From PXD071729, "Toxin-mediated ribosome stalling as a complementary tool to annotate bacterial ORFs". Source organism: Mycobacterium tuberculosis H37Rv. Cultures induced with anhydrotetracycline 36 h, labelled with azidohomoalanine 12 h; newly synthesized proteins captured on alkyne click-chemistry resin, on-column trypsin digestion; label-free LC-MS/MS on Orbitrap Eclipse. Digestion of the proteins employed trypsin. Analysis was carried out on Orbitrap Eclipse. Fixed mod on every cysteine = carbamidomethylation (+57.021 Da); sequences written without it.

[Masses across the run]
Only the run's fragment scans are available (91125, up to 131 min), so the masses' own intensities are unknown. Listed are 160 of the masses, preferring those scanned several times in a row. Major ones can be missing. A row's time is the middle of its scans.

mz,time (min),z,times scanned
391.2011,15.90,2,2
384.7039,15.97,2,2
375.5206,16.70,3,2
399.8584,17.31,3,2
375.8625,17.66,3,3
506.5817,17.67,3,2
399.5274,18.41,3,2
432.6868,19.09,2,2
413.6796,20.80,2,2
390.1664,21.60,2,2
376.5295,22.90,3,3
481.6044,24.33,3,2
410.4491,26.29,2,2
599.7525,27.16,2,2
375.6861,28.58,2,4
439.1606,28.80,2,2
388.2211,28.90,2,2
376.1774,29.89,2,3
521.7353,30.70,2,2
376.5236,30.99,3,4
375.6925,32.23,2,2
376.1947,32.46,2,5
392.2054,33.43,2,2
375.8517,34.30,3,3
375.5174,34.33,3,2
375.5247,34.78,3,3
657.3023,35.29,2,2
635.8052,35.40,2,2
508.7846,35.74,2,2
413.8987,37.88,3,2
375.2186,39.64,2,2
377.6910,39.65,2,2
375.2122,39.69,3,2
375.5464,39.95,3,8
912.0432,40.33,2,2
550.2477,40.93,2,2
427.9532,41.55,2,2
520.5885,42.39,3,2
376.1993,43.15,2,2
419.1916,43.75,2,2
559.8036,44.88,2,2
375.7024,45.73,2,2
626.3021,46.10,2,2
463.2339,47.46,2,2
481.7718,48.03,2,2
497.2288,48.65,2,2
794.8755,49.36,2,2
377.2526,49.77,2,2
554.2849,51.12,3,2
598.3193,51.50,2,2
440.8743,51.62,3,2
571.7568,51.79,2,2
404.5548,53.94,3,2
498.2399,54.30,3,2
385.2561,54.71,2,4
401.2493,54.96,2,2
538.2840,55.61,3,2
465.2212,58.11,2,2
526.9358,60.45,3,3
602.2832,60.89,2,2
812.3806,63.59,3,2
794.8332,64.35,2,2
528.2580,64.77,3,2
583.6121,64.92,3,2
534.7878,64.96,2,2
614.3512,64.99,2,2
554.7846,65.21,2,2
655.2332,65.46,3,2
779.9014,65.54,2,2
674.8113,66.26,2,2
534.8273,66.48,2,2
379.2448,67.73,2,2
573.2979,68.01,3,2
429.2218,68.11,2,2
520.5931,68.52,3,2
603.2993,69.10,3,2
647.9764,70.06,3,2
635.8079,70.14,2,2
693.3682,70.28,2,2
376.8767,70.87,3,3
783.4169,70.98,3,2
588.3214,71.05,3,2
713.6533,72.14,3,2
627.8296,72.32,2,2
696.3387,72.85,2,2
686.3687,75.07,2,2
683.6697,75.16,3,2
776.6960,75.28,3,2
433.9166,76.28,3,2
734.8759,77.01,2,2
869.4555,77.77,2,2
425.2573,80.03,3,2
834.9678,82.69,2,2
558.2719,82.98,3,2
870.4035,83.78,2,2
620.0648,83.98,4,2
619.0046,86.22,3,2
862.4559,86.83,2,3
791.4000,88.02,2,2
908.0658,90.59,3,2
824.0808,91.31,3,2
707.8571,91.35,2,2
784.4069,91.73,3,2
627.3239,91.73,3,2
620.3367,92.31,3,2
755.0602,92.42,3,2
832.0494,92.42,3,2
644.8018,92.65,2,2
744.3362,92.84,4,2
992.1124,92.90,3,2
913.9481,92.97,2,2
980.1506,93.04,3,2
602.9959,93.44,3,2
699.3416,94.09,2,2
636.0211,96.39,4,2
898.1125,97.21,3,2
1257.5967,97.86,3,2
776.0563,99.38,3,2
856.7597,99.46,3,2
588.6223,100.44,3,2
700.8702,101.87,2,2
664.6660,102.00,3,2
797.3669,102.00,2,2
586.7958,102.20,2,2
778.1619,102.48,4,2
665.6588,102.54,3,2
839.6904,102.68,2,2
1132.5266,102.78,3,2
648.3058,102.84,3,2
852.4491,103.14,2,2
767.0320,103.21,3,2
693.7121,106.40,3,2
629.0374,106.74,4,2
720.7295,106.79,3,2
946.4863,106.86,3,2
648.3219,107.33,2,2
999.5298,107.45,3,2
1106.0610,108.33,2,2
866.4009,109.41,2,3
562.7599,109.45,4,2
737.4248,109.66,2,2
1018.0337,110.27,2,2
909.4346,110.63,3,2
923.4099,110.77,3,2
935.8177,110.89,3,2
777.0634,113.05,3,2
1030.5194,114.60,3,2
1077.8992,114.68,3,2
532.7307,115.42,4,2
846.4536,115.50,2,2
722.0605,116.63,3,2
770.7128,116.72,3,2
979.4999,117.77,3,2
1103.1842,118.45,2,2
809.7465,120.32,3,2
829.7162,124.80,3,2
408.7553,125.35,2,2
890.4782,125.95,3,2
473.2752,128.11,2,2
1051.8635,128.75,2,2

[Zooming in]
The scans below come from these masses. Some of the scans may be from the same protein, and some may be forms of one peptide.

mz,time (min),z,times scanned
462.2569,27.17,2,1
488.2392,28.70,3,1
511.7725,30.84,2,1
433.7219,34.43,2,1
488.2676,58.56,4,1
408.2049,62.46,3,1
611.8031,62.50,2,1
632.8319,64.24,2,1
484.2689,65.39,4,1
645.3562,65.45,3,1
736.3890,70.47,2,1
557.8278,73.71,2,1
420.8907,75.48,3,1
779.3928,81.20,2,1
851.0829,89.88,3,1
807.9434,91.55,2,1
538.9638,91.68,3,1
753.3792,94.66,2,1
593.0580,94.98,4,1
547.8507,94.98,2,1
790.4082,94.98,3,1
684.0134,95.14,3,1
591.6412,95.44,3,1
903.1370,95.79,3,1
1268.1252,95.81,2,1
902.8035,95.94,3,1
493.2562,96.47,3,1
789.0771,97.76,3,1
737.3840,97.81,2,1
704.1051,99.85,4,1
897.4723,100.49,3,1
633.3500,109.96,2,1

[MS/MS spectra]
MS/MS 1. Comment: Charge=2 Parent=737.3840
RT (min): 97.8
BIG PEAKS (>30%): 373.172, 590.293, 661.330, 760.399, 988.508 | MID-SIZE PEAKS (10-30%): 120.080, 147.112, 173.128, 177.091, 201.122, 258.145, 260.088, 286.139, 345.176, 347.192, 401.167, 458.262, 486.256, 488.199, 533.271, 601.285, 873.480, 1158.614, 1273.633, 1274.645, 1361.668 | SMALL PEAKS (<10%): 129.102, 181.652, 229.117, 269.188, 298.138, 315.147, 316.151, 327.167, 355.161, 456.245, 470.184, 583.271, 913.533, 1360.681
Match: LSDGIDIVAGWAEK
ID confidence: confident
Protein: Probable fatty acid synthase Fas (Fatty acid synthetase) (fas, P95029)
Assignments:
129.102,y1-H2O
147.112,y1
173.128,a2
201.122,b2
229.117,int ID
258.145,y2-H2O
260.088,int SDG
286.139,int DGI
298.138,b3-H2O
315.147,int AGW
316.151,b3
345.176,a4
347.192,y3
355.161,b4-H2O
373.172,b4
401.167,int DGID
458.262,a5
486.256,b5
533.271,y4
583.271,b6-H2O
590.293,y5
601.285,b6
661.330,y6
760.399,y7
873.480,y8
988.508,y9
1158.614,y11
1273.633,y12
1274.645,y12 13C
1360.681,y13

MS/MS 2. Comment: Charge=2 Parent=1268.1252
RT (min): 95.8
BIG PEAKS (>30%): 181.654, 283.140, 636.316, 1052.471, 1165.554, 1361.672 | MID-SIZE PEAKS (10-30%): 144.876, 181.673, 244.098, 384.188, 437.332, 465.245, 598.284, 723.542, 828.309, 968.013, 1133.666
Match: FTLPANTVDGGTPVIATEDATSAMR
ID confidence: tentative
Protein: Probable fatty acid synthase Fas (Fatty acid synthetase) (fas, P95029), if the peptide is right
Assignments:
283.140,int PAN
384.188,int PANT
598.284,int PANTVD
636.316,y6
1052.471,y10
1165.554,y11
1361.672,y13

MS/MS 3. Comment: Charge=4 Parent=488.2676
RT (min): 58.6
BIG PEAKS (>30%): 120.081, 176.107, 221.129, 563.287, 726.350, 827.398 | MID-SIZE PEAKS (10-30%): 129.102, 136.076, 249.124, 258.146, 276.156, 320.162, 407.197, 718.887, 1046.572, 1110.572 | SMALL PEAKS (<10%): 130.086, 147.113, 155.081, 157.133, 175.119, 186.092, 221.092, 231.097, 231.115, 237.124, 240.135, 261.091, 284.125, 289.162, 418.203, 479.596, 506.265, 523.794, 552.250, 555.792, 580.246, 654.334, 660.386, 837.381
Match: IATEVPTKPVIM[+15.9949]HVEGGR
ID confidence: fairly confident
Protein: Probable fatty acid synthase Fas (Fatty acid synthetase) (fas, P95029)
Assignments:
157.133,a2
175.119,y1
289.162,y3
418.203,y4
479.596,y13^3+
523.794,y10-CH4SO^2+
555.792,y10^2+
654.334,y6
718.887,y13^2+
1046.572,y10-CH4SO
1110.572,y10
Probable co-eluting peptide: FTYGVMEK (2+, m/z 487.74): y1 147.113, b2 249.124, y2 276.156, y3 407.197, y4 506.265, y5 563.287, y6 726.350, y7 827.398

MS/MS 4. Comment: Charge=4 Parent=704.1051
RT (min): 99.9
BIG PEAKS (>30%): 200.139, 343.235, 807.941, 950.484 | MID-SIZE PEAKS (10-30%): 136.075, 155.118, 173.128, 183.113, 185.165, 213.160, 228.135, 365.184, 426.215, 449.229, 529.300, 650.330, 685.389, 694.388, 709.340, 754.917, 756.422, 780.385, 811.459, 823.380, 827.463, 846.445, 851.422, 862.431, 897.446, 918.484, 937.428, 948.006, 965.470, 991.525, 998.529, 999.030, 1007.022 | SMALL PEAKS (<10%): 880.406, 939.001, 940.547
Match: unknown

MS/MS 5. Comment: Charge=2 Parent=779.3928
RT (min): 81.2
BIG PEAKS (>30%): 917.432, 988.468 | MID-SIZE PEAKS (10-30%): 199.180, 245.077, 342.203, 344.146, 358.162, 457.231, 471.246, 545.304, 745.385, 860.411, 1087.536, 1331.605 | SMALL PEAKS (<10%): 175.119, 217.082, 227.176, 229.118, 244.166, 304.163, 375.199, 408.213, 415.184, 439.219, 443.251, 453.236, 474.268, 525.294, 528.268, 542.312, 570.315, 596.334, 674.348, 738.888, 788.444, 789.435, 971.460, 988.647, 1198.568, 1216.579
Match: LLDEVAGDAEAVAER
ID confidence: confident
Protein: Probable fatty acid synthase Fas (Fatty acid synthetase) (fas, P95029)
Assignments:
175.119,y1
199.180,a2
217.082,int DE-CO
227.176,b2
229.118,int LD
245.077,int DE
304.163,y2
342.203,b3
344.146,int DEV
358.162,int LDE
375.199,y3
415.184,int DEVA
443.251,a4
453.236,b4-H2O
457.231,int LDEV
471.246,b4
474.268,y4
545.304,y5
570.315,b5
674.348,y6
745.385,y7
860.411,y8
917.432,y9
988.468,y10
1087.536,y11
1198.568,y12-H2O
1216.579,y12
1331.605,y13

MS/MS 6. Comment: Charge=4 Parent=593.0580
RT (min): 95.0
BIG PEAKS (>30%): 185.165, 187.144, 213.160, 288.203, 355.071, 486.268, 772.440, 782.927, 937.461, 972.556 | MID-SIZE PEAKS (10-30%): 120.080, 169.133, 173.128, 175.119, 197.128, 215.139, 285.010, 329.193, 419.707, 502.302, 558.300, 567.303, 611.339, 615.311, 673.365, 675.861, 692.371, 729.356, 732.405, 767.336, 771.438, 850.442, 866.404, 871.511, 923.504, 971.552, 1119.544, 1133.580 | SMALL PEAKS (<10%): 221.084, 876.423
Match: LQTHGDDVALSVPVSGTW[+3.9949]VDIR
ID confidence: tentative
Protein: Probable fatty acid synthase Fas (Fatty acid synthetase) (fas, P95029), if the peptide is right
Assignments:
175.119,y1
288.203,y2
502.302,y4
558.300,y10-H2O^2+
567.303,y10^2+
692.371,y5
767.336,b7
850.442,y7
866.404,b8
937.461,y8
1119.544,b11-H2O
1133.580,y10

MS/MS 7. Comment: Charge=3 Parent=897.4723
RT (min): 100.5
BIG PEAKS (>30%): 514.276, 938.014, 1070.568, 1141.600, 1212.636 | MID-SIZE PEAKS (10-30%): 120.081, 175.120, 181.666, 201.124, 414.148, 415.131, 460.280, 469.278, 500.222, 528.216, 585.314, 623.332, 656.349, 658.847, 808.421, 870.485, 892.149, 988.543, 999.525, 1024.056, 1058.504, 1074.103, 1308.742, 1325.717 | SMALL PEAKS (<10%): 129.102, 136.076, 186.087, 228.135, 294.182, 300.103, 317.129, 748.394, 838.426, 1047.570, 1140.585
Match: QGMDLVATPPVAMAGHSQGVLAVEALK
ID confidence: fairly confident
Protein: Probable fatty acid synthase Fas (Fatty acid synthetase) (fas, P95029)
Assignments:
129.102,y1-H2O
186.087,b2
294.182,int PPV
300.103,b3-NH3
317.129,b3
414.148,b4-H2O
415.131,b4-NH3
460.280,y4
528.216,b5-NH3
938.014,y19^2+
988.543,y20^2+
1024.056,y21^2+
1308.742,y13
Probable co-eluting peptide: AVLNAIAAAETLAAPGANR (2+, m/z 897.50): y1 175.120, b5 469.278, y5 514.276, y6 585.314, y7 656.349, y9 870.485, y10 999.525, y11 1070.568, y12 1141.600, y13 1212.636, y14 1325.717

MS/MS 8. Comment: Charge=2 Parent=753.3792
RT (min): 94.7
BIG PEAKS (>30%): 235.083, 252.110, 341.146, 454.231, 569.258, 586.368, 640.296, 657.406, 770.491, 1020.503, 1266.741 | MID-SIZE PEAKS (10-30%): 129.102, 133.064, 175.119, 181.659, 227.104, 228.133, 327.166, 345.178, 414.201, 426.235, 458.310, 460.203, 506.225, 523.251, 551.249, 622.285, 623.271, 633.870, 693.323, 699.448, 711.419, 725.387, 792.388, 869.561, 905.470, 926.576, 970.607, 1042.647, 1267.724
Match: LSDGIDIVAGW[+31.9898]AEK
ID confidence: doubtful
Protein: Probable fatty acid synthase Fas (Fatty acid synthetase) (fas, P95029), if the peptide is right
Assignments:
129.102,y1-H2O
622.285,y5
693.323,y6
792.388,y7
905.470,y8
1020.503,y9

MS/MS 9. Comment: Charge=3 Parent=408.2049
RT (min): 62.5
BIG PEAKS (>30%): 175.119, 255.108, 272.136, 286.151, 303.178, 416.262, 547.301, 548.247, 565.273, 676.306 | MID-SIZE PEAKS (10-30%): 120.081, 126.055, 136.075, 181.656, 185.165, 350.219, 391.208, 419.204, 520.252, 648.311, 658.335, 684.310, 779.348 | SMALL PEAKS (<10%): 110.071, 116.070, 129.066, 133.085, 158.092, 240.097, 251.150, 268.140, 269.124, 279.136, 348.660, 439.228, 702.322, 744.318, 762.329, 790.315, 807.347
Match: DRFEQMLQR
ID confidence: confident
Protein: Probable fatty acid synthase Fas (Fatty acid synthetase) (fas, P95029)
Assignments:
120.081,imm. F
158.092,y1-NH3
175.119,y1
255.108,b2-NH3
272.136,b2
286.151,y2-NH3
303.178,y2
391.208,a3
416.262,y3
419.204,b3
520.252,a4
547.301,y4
548.247,b4
648.311,a5
658.335,y5-NH3
676.306,b5
779.348,a6
790.315,b6-NH3
807.347,b6

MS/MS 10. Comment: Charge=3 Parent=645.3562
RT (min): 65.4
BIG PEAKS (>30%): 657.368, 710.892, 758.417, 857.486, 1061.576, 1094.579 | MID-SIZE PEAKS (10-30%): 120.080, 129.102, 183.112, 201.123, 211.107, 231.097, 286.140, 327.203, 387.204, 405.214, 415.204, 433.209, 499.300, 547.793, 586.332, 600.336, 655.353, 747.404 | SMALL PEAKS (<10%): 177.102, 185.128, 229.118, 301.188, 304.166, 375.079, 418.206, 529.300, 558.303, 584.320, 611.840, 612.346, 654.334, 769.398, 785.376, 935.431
Relative to scan 3, the neutral mass is about 15.99 Da lighter. The peaks in common include scan 3's y4 and y6. Moved by the same mass, divided by the ion's charge: that scan's y10 to 1094.579, y10^2+ to 547.793, y13^2+ to 710.892.
Match: IATEVPTKPVIMHVEGGR
ID confidence: fairly confident
Protein: Probable fatty acid synthase Fas (Fatty acid synthetase) (fas, P95029)
Assignments:
185.128,b2
418.206,y4
547.793,y10^2+
611.840,y11^2+
612.346,y11^2+ 13C
654.334,y6
710.892,y13^2+
785.376,y7
1094.579,y10
Probable co-eluting peptide: EVGFVTASPGAVR (2+, m/z 645.35): b2 229.118, b3 286.140, b4 433.209, y5 499.300, y6 586.332, y7 657.368, y8 758.417, y9 857.486, y11 1061.576

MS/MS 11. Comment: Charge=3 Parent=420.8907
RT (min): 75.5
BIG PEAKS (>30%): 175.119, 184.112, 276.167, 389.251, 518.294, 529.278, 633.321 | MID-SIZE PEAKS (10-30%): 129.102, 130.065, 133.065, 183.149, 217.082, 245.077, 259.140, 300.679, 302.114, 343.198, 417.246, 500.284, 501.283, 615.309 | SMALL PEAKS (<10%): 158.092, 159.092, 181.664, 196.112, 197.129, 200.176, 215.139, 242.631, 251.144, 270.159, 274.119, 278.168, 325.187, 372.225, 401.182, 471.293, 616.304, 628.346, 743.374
Match: KVDWVDEITR
ID confidence: confident
Protein: Probable fatty acid synthase Fas (Fatty acid synthetase) (fas, P95029)
Assignments:
158.092,y1-NH3
159.092,imm. W
175.119,y1
197.129,int IT-H2O
200.176,a2
215.139,int IT
217.082,int DE-CO
245.077,int DE
259.140,y2-NH3
274.119,int DW-CO
276.167,y2
302.114,int DW
325.187,b3-H2O
343.198,b3
372.225,y3-NH3
389.251,y3
401.182,int VDW
500.284,y4-H2O
501.283,a4
518.294,y4
529.278,b4
615.309,y5-H2O
628.346,b5
633.321,y5
743.374,b6

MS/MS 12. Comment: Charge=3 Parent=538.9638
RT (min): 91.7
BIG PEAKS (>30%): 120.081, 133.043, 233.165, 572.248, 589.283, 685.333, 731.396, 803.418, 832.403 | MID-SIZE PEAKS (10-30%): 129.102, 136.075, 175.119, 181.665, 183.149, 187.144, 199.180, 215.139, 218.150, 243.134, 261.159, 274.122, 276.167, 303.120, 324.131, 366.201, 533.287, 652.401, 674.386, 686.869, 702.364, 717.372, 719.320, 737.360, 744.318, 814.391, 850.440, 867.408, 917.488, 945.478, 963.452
Match: SPILLAGMTPTTVDAK
ID confidence: fairly confident
Protein: Probable fatty acid synthase Fas (Fatty acid synthetase) (fas, P95029)
Assignments:
129.102,y1-H2O
218.150,y2
366.201,y7^2+
533.287,y5
652.401,b7
731.396,y7
945.478,y9-H2O

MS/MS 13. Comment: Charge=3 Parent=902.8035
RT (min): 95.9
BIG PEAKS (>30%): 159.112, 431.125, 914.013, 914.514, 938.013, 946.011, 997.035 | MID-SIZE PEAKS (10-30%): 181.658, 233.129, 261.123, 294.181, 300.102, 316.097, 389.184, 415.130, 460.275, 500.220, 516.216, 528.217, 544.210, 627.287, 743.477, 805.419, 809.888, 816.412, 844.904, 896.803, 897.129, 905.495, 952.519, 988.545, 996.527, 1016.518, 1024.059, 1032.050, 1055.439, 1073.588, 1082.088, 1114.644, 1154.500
Compared with scan 7, the neutral mass is about 15.99 Da heavier. The peaks in common include that scan's y4. Moved by the same mass, divided by the ion's charge: scan 7's y19^2+ to 946.011, y20^2+ to 996.527, y21^2+ to 1032.050.
Match: QGMDLVATPPVAM[+15.9949]AGHSQGVLAVEALK
ID confidence: tentative
Protein: Probable fatty acid synthase Fas (Fatty acid synthetase) (fas, P95029), if the peptide is right
Assignments:
294.181,int PPV
300.102,b3-NH3
389.184,int VAM[+15.9949]A
415.130,b4-NH3
460.275,y4
528.217,b5-NH3
627.287,b6-NH3
743.477,y7
896.803,precursor-H2O^3+
897.129,precursor-NH3^3+
914.013,y19-CH4SO^2+
914.514,y19-CH4SO^2+ 13C
946.011,y19^2+
996.527,y20^2+
997.035,y20^2+ 13C
1032.050,y21^2+
1114.644,y11

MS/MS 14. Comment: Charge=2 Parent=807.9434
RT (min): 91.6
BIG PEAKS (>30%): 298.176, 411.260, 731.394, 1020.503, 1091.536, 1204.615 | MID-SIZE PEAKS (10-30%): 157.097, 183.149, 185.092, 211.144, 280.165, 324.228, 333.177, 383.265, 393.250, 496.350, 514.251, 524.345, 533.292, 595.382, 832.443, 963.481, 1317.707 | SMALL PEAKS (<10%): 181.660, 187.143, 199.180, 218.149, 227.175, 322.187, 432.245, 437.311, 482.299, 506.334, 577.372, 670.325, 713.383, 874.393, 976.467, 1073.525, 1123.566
Same neutral mass as scan 12, in a different charge state and at about the same time. Shared peaks include scan 12's y2, y5 and y7.
Match: SPILLAGMTPTTVDAK
ID confidence: confident
Protein: Probable fatty acid synthase Fas (Fatty acid synthetase) (fas, P95029)
Assignments:
157.097,a2
183.149,int PI-CO
185.092,b2
199.180,int IL-CO
211.144,int PI
218.149,y2
227.175,int IL
280.165,b3-H2O
298.176,b3
324.228,int PIL
333.177,y3
383.265,a4
393.250,b4-H2O
411.260,b4
432.245,y4
437.311,int PILL
496.350,a5
506.334,b5-H2O
514.251,int PTTVD
524.345,b5
533.292,y5
577.372,b6-H2O
595.382,b6
713.383,y7-H2O
731.394,y7
832.443,y8
963.481,y9
1020.503,y10
1073.525,y11-H2O
1091.536,y11
1204.615,y12
1317.707,y13

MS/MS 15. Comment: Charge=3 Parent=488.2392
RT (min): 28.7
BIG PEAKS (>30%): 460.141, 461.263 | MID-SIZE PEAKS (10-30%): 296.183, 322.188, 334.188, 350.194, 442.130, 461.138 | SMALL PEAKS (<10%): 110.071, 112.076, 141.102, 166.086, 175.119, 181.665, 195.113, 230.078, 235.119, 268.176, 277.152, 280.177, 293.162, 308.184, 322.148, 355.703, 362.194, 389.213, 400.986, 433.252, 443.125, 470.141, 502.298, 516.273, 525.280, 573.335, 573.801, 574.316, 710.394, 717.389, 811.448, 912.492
Match: GGDSPHTTHALVDR
ID confidence: confident
Protein: Probable fatty acid synthase Fas (Fatty acid synthetase) (fas, P95029)
Assignments:
110.071,imm. H
175.119,y1
195.113,y3^2+
230.078,b3
355.703,y6^2+
389.213,y3
502.298,y4
516.273,y9-H2O^2+
525.280,y9^2+
573.335,y5
573.801,y10^2+
710.394,y6
811.448,y7
912.492,y8

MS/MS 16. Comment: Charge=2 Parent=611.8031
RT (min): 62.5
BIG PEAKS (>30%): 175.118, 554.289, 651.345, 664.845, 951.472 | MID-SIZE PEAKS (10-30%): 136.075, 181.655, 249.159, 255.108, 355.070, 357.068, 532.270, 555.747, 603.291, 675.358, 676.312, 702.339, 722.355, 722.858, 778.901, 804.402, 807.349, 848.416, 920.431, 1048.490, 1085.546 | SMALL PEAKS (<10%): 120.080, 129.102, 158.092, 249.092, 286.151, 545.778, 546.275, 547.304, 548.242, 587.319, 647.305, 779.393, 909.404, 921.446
The same neutral mass as scan 9, in a different charge state and at about the same time. The peaks in common include that scan's b4, b5, b6, y1 and y4.
Match: DRFEQMLQR
ID confidence: confident
Protein: Probable fatty acid synthase Fas (Fatty acid synthetase) (fas, P95029)
Assignments:
120.080,imm. F
158.092,y1-NH3
175.118,y1
255.108,b2-NH3
286.151,y2-NH3
545.778,y8-NH3^2+
546.275,y8-NH3^2+ 13C
547.304,y4
548.242,b4
554.289,y8^2+
603.291,precursor-NH3^2+
675.358,y5
676.312,b5
804.402,y6
807.349,b6
920.431,b7
951.472,y7
1048.490,b8

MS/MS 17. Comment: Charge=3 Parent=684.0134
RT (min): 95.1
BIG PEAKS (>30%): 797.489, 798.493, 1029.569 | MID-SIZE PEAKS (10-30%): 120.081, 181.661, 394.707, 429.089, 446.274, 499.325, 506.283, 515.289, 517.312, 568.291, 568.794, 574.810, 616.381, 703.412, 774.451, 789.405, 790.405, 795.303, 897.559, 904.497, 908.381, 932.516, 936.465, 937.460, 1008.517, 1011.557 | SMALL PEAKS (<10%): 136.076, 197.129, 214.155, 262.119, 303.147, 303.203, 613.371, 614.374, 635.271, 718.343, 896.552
Match: YDADAVCIIPGTASVAGITR
ID confidence: confident
Protein: Probable fatty acid synthase Fas (Fatty acid synthetase) (fas, P95029)
Assignments:
136.076,imm. Y
446.274,y4
506.283,y11-H2O^2+
515.289,y11^2+
517.312,y5
616.381,y6
635.271,b6
703.412,y7
774.451,y8
795.303,b7
908.381,b8
932.516,y10
1011.557,y11-H2O
1029.569,y11
Probable co-eluting peptide: QIDGAHIAFAQVIANPVGVK (3+, m/z 683.38): y3 303.203, y5 499.325, y6 613.371, y8 797.489

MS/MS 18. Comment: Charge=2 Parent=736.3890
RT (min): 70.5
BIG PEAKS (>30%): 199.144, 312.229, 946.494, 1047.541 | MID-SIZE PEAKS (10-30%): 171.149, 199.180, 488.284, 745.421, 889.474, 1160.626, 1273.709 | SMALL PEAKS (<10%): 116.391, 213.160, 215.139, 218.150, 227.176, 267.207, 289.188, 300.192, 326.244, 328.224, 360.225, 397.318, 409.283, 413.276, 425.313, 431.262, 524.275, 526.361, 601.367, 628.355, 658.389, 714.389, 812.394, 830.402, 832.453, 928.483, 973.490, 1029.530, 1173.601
Match: ANITVCVGGGIGTPR
ID confidence: tentative
Protein: Probable fatty acid synthase Fas (Fatty acid synthetase) (fas, P95029), if the peptide is right
Assignments:
714.389,y8
973.490,y10
1173.601,y12
Probable co-eluting peptide: VVLITGGSSGIGAAAAK (2+, m/z 736.43): b2 199.144, y2 218.150, y3 289.188, b3 312.229, y4 360.225, b4 425.313, y5 431.262, y6 488.284, b5 526.361, y7 601.367, y8 658.389, y9 745.421, y10 832.453, y11 889.474, y12 946.494, y13 1047.541, y14 1160.626, y15 1273.709

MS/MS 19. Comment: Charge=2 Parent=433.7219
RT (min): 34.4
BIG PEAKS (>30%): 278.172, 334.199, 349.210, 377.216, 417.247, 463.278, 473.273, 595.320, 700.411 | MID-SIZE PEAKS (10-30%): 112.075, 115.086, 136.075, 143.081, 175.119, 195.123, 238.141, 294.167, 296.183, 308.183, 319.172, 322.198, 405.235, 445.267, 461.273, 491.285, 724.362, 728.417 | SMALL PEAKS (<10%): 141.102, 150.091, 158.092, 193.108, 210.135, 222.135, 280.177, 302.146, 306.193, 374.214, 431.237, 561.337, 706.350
Match: AAEYLSGR
ID confidence: confident
Protein: Probable fatty acid synthase Fas (Fatty acid synthetase) (fas, P95029)
Assignments:
115.086,a2
136.075,imm. Y
143.081,b2
158.092,y1-NH3
175.119,y1
302.146,y3-NH3
319.172,y3
595.320,y5
706.350,y6-H2O
724.362,y6

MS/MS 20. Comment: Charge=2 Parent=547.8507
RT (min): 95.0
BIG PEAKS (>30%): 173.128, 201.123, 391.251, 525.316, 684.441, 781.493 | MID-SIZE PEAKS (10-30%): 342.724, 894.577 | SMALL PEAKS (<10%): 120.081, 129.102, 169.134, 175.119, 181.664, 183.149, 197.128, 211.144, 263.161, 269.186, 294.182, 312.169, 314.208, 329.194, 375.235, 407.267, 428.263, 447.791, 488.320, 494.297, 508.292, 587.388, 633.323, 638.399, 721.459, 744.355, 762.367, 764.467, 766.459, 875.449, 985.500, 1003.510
Match: TVLPPVLSIR
ID confidence: confident
Protein: Probable fatty acid synthase Fas (Fatty acid synthetase) (fas, P95029)
Assignments:
169.134,int PV-CO
173.128,a2
175.119,y1
183.149,int LP-CO
197.128,int PV
201.123,b2
211.144,int LP
294.182,int PPV
314.208,b3
342.724,y6^2+
375.235,y3
391.251,y7^2+
407.267,int VLPP
447.791,y8^2+
488.320,y4
494.297,int PPVLS
587.388,y5
684.441,y6
764.467,y7-NH3
781.493,y7
894.577,y8
Probable co-eluting peptide: KLDFEEIQIPVGPR (3+, m/z 547.64): y3 329.194, y4 428.263, y5 525.316, b5 633.323, y6 638.399, b6 762.367, y7 766.459, b7 875.449, b8 1003.510

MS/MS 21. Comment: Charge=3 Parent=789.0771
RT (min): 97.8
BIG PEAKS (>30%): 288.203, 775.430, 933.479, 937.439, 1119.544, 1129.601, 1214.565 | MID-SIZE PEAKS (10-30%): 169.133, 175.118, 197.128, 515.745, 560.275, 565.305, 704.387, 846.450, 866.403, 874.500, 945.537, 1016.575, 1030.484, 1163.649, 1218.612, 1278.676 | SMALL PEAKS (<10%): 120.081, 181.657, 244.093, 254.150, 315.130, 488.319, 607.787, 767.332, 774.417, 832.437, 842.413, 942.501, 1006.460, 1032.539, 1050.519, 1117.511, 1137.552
Match: LQTHGDDVALSVPVSGTWVDIR
ID confidence: confident
Protein: Probable fatty acid synthase Fas (Fatty acid synthetase) (fas, P95029)
Assignments:
169.133,int VP-CO
175.118,y1
197.128,int VP
288.203,y2
560.275,b11-H2O^2+
565.305,y10^2+
767.332,b7
846.450,y7
866.403,b8
933.479,y8
937.439,b9
1032.539,y9
1050.519,b10
1119.544,b11-H2O
1129.601,y10
1137.552,b11
1218.612,b12-H2O
Probable co-eluting peptide: VAQDFAAVATDLVTR (2+, m/z 788.92): y4 488.319, y7 775.430, y8 874.500, y9 945.537, y10 1016.575, y11 1163.649, y12 1278.676

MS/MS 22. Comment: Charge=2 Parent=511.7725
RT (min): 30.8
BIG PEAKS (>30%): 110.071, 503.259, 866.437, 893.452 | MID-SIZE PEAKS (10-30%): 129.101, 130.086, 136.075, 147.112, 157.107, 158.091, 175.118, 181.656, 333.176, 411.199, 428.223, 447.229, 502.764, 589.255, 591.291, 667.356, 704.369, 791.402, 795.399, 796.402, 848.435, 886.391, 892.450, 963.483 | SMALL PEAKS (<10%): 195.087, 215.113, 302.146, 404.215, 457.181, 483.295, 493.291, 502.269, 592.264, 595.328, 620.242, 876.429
Match: RAAEYLSGR
ID confidence: confident
Protein: Probable fatty acid synthase Fas (Fatty acid synthetase) (fas, P95029)
Assignments:
136.075,imm. Y
157.107,y1-H2O
158.091,y1-NH3
175.118,y1
215.113,y2-NH3
302.146,y3-NH3
411.199,b4-NH3
428.223,b4
502.764,precursor-H2O^2+
503.259,precursor-NH3^2+
591.291,b5
595.328,y5
704.369,b6
791.402,b7
795.399,y7
848.435,b8
866.437,y8

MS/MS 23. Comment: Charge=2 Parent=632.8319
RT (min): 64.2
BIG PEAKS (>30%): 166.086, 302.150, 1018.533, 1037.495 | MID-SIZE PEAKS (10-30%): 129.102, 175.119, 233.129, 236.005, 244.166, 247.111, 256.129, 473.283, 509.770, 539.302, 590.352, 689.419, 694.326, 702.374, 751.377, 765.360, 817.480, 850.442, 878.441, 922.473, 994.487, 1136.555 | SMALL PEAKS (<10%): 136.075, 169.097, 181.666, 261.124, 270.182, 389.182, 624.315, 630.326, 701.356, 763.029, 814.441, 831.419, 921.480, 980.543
Match: KVDW[+3.9949]VDEITR
ID confidence: doubtful
Protein: Probable fatty acid synthase Fas (Fatty acid synthetase) (fas, P95029), if the peptide is right
Assignments:
175.119,y1
624.315,precursor-NH3^2+
922.473,y7
1037.495,y8
1136.555,y9

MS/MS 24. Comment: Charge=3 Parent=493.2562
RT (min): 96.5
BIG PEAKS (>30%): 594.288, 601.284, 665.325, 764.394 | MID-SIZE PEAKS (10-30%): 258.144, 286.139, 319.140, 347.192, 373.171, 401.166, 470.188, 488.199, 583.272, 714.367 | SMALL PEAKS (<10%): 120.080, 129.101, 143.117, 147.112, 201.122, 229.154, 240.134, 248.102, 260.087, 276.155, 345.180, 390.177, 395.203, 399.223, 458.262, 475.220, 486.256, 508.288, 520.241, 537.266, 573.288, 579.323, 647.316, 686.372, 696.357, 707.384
Relative to scan 1, this peptide measures about 3.99 Da heavier. Shared peaks include scan 1's b2, b4, b5, b6, y1 and y3. Shifted by that mass: that scan's y4 to 537.266, y5 to 594.288, y6 to 665.325, y7 to 764.394.
Match: LSDGIDIVAGW[+3.9949]AEK
ID confidence: fairly confident
Protein: Probable fatty acid synthase Fas (Fatty acid synthetase) (fas, P95029)
Assignments:
129.101,y1-H2O
147.112,y1
201.122,b2
248.102,int GW[+3.9949]
258.144,y2-H2O
260.087,int SDG
276.155,y2
286.139,int DGI
319.140,int AGW[+3.9949]
347.192,y3
373.171,b4
390.177,int AGW[+3.9949]A
399.223,int GIDI
401.166,int DGID
458.262,a5
486.256,b5
520.241,y4-NH3
537.266,y4
573.288,a6
583.272,b6-H2O
594.288,y5
601.284,b6
647.316,y6-H2O
665.325,y6
686.372,a7
696.357,b7-H2O
714.367,b7
764.394,y7

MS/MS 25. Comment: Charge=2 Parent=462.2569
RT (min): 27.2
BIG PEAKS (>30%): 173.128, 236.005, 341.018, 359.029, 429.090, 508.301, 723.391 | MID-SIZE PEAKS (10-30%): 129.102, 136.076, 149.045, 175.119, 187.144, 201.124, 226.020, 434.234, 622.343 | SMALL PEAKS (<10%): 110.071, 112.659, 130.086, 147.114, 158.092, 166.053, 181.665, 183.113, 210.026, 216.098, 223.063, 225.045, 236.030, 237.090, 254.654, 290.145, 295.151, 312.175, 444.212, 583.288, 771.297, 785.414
Match: TVTNPVHR
ID confidence: confident
Protein: Probable fatty acid synthase Fas (Fatty acid synthetase) (fas, P95029)
Assignments:
110.071,imm. H
158.092,y1-NH3
173.128,a2
175.119,y1
183.113,b2-H2O
201.124,b2
254.654,y4^2+
295.151,y2-NH3
312.175,y2
508.301,y4
622.343,y5
723.391,y6

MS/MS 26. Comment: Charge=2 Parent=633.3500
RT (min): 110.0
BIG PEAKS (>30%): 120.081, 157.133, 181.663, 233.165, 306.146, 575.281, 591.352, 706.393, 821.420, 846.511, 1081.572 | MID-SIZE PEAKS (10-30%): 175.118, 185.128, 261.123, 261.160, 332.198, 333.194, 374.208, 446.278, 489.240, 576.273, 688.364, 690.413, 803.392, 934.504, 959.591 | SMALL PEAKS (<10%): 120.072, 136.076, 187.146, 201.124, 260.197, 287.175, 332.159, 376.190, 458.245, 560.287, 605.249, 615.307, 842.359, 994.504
Match: ALFLDPYLWK
ID confidence: confident
Protein: Probable fatty acid synthase Fas (Fatty acid synthetase) (fas, P95029)
Assignments:
120.081,imm. F
136.076,imm. Y
157.133,a2
185.128,b2
233.165,int LF-CO
261.123,int PY
261.160,int LF
332.198,b3
333.194,y2
374.208,int PYL
376.190,int FLD
446.278,y3
560.287,int PYLW
706.393,y5
821.420,y6
934.504,y7
1081.572,y8

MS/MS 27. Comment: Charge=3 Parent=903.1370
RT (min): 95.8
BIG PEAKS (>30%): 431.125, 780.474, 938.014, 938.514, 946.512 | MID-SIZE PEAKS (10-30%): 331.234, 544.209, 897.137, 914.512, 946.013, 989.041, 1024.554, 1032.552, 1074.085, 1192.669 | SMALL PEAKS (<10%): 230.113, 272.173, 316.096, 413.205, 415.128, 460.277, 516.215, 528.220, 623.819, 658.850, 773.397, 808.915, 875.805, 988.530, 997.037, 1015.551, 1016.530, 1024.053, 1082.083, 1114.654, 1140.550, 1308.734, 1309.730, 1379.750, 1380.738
Match: QGM[+15.9949]DLVATPPVAMAGHSQGVLAVEALK as its M+1 isotope
ID confidence: fairly confident
Protein: Probable fatty acid synthase Fas (Fatty acid synthetase) (fas, P95029)
Assignments:
316.096,b3-NH3
331.234,y3
431.125,b4-NH3
460.277,y4
544.209,b5-NH3
897.137,precursor-NH3^3+
938.014,y19^2+
938.514,y19^2+ 13C
988.530,y20^2+
1015.551,y21-NH3^2+
1024.053,y21^2+
1024.554,y21^2+ 13C
1114.654,y11
1308.734,y13
1309.730,y13 13C
1379.750,y14

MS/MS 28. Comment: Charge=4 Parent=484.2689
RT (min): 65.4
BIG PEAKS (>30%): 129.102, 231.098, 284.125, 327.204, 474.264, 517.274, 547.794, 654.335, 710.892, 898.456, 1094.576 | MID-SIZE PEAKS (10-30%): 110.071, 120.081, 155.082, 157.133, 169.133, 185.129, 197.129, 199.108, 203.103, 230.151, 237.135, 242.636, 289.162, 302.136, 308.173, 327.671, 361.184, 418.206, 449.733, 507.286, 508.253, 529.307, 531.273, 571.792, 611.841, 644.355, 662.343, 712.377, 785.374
Same neutral mass as scan 10, in a different charge state and at about the same time. Recurring here: that scan's b2, y4, y6, y7, y10, y10^2+, y11^2+ and y13^2+.
Match: IATEVPTKPVIMHVEGGR
ID confidence: confident
Protein: Probable fatty acid synthase Fas (Fatty acid synthetase) (fas, P95029)
Assignments:
110.071,imm. H
157.133,a2
169.133,int VP-CO
185.129,b2
197.129,int VP
199.108,int PT
203.103,int TE-CO
230.151,int TK
231.098,int TE
237.135,int HV
284.125,int ATE-H2O
289.162,y3
302.136,int ATE
327.204,int PTK
327.671,y6^2+
418.206,y4
449.733,y8^2+
474.264,y13^3+
507.286,y14^3+
517.274,y5
547.794,y10^2+
611.841,y11^2+
654.335,y6
710.892,y13^2+
785.374,y7
898.456,y8
1094.576,y10

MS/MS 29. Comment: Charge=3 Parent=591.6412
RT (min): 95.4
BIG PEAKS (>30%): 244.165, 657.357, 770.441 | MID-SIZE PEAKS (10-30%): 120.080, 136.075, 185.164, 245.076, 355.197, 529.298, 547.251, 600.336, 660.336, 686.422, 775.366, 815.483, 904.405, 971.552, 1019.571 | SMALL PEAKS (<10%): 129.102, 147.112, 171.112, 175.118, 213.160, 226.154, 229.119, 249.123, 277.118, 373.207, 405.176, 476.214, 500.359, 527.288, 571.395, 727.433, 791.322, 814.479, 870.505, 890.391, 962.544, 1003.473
Match: FEQAAIDEVLGAGVEPK
ID confidence: confident
Protein: Probable fatty acid synthase Fas (Fatty acid synthetase) (fas, P95029)
Assignments:
120.080,imm. F
129.102,y1-H2O
147.112,y1
171.112,int LG
185.164,int VL-CO
213.160,int VL
226.154,y2-H2O
229.119,int ID
244.165,y2
245.076,int DE
249.123,a2
277.118,b2
355.197,y3-H2O
373.207,y3
405.176,b3
476.214,b4
529.298,y5
547.251,b5
600.336,y6
657.357,y7
660.336,b6
770.441,y8
775.366,b7
904.405,b8
1003.473,b9

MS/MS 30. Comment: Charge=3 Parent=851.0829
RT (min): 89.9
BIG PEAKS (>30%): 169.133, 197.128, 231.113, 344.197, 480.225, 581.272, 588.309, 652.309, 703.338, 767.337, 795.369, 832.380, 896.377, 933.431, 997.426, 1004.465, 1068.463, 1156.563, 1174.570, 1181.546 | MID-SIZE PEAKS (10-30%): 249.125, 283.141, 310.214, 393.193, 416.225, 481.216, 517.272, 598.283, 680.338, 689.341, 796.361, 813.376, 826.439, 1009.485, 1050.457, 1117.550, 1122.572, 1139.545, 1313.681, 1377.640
Match: FTLPANTVDGGTPVIATEDATSAM[+15.9949]R
ID confidence: fairly confident
Protein: Probable fatty acid synthase Fas (Fatty acid synthetase) (fas, P95029)
Assignments:
169.133,int PV-CO
197.128,int PV
231.113,b2-H2O
249.125,b2
283.141,int PAN
310.214,int PVI
344.197,b3-H2O
393.193,y3
416.225,y4-CH4SO
480.225,y4
517.272,y5-CH4SO
581.272,y5
588.309,y6-CH4SO
598.283,int PANTVD
652.309,y6
680.338,y13-H2O^2+
689.341,y13^2+
703.338,y7-CH4SO
767.337,y7
826.439,b8-H2O
832.380,y8-CH4SO
896.377,y8
933.431,y9-CH4SO
997.426,y9
1004.465,y10-CH4SO
1050.457,y10-H2O
1068.463,y10
1117.550,y11-CH4SO
1156.563,b12-H2O
1174.570,b12
1181.546,y11

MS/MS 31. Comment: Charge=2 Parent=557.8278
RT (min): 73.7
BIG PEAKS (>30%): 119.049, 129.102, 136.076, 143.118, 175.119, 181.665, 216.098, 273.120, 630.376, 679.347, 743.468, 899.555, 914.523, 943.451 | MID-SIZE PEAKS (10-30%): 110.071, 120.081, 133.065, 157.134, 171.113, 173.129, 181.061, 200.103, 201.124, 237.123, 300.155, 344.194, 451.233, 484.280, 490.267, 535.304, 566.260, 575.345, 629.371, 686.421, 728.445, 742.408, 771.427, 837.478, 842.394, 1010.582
Match: SQGVLAVEALK
ID confidence: leaning
Protein: Probable fatty acid synthase Fas (Fatty acid synthetase) (fas, P95029), if the peptide is right
Assignments:
129.102,y1-H2O
216.098,b2
273.120,b3
300.155,int AVE
630.376,y6
743.468,y7
899.555,y9
1010.582,y10-NH3

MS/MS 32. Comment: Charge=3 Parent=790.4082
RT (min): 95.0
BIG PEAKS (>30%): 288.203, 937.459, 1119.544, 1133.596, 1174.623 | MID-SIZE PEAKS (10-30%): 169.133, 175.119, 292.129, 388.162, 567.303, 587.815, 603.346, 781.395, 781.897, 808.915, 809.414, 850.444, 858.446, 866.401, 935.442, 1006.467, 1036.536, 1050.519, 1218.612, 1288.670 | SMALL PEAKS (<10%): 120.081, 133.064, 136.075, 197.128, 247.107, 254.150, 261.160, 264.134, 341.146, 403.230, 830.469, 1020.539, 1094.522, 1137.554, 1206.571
Match: LQTHGDDVALSVPVSGTW[+3.9949]VDIR
ID confidence: doubtful
Protein: Probable fatty acid synthase Fas (Fatty acid synthetase) (fas, P95029), if the peptide is right
Assignments:
169.133,int VP-CO
175.119,y1
197.128,int VP
264.134,int TW[+3.9949]-CO
288.203,y2
292.129,int TW[+3.9949]
403.230,y3
567.303,y10^2+
850.444,y7
866.401,b8
1036.536,y9
1050.519,b10
1119.544,b11-H2O
1133.596,y10
1137.554,b11
1218.612,b12-H2O

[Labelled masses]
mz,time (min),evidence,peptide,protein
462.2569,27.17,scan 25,TVTNPVHR,fas
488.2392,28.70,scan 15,GGDSPHTTHALVDR,fas
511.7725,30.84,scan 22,RAAEYLSGR,fas
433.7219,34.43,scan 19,AAEYLSGR,fas
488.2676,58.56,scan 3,IATEVPTKPVIM[+15.9949]HVEGGR,fas
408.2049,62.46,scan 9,DRFEQMLQR,fas
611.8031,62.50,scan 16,DRFEQMLQR,fas
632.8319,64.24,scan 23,KVDW[+3.9949]VDEITR (only a guess),"fas, if the peptide is right"
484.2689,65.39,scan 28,IATEVPTKPVIMHVEGGR,fas
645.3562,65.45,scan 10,IATEVPTKPVIMHVEGGR,fas
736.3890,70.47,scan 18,ANITVCVGGGIGTPR (uncertain),"fas, if the peptide is right"
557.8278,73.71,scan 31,SQGVLAVEALK (uncertain),"fas, if the peptide is right"
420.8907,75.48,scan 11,KVDWVDEITR,fas
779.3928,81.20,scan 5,LLDEVAGDAEAVAER,fas
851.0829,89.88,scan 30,FTLPANTVDGGTPVIATEDATSAM[+15.9949]R,fas
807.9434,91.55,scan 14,SPILLAGMTPTTVDAK,fas
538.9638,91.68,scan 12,SPILLAGMTPTTVDAK,fas
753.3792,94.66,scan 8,LSDGIDIVAGW[+31.9898]AEK (only a guess),"fas, if the peptide is right"
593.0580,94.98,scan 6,LQTHGDDVALSVPVSGTW[+3.9949]VDIR (only a guess),"fas, if the peptide is right"
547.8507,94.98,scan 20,TVLPPVLSIR,fas
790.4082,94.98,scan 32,LQTHGDDVALSVPVSGTW[+3.9949]VDIR (only a guess),"fas, if the peptide is right"
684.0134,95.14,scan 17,YDADAVCIIPGTASVAGITR,fas
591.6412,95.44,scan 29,FEQAAIDEVLGAGVEPK,fas
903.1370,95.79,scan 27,QGM[+15.9949]DLVATPPVAMAGHSQGVLAVEALK as its M+1 isotope,fas
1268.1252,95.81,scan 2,FTLPANTVDGGTPVIATEDATSAMR (uncertain),"fas, if the peptide is right"
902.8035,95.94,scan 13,QGMDLVATPPVAM[+15.9949]AGHSQGVLAVEALK (uncertain),"fas, if the peptide is right"
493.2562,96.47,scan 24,LSDGIDIVAGW[+3.9949]AEK,fas
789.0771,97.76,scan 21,LQTHGDDVALSVPVSGTWVDIR,fas
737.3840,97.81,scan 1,LSDGIDIVAGWAEK,fas
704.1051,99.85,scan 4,no label,-
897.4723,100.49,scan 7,QGMDLVATPPVAMAGHSQGVLAVEALK,fas
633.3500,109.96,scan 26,ALFLDPYLWK,fas

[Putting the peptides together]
- Scans 1, 3, 5, 7, 9, 10, 11, 12, 14, 15, 16, 17, 19, 20, 21, 22, 24, 25, 26, 27, 28, 29 and 30: 17 peptides of Probable fatty acid synthase Fas (Fatty acid synthetase) (fas, P95029). These scans cover residues 14-27, 133-159, 221-230, 291-304, 323-332, 418-433, 479-488, 553-570, 610-618, 698-712, 771-779, 870-889, 901-917, 948-955 and 982-1028 of its 3069 residues. Scans 2, 6, 8, 13, 18, 23, 31 and 32 may belong here too.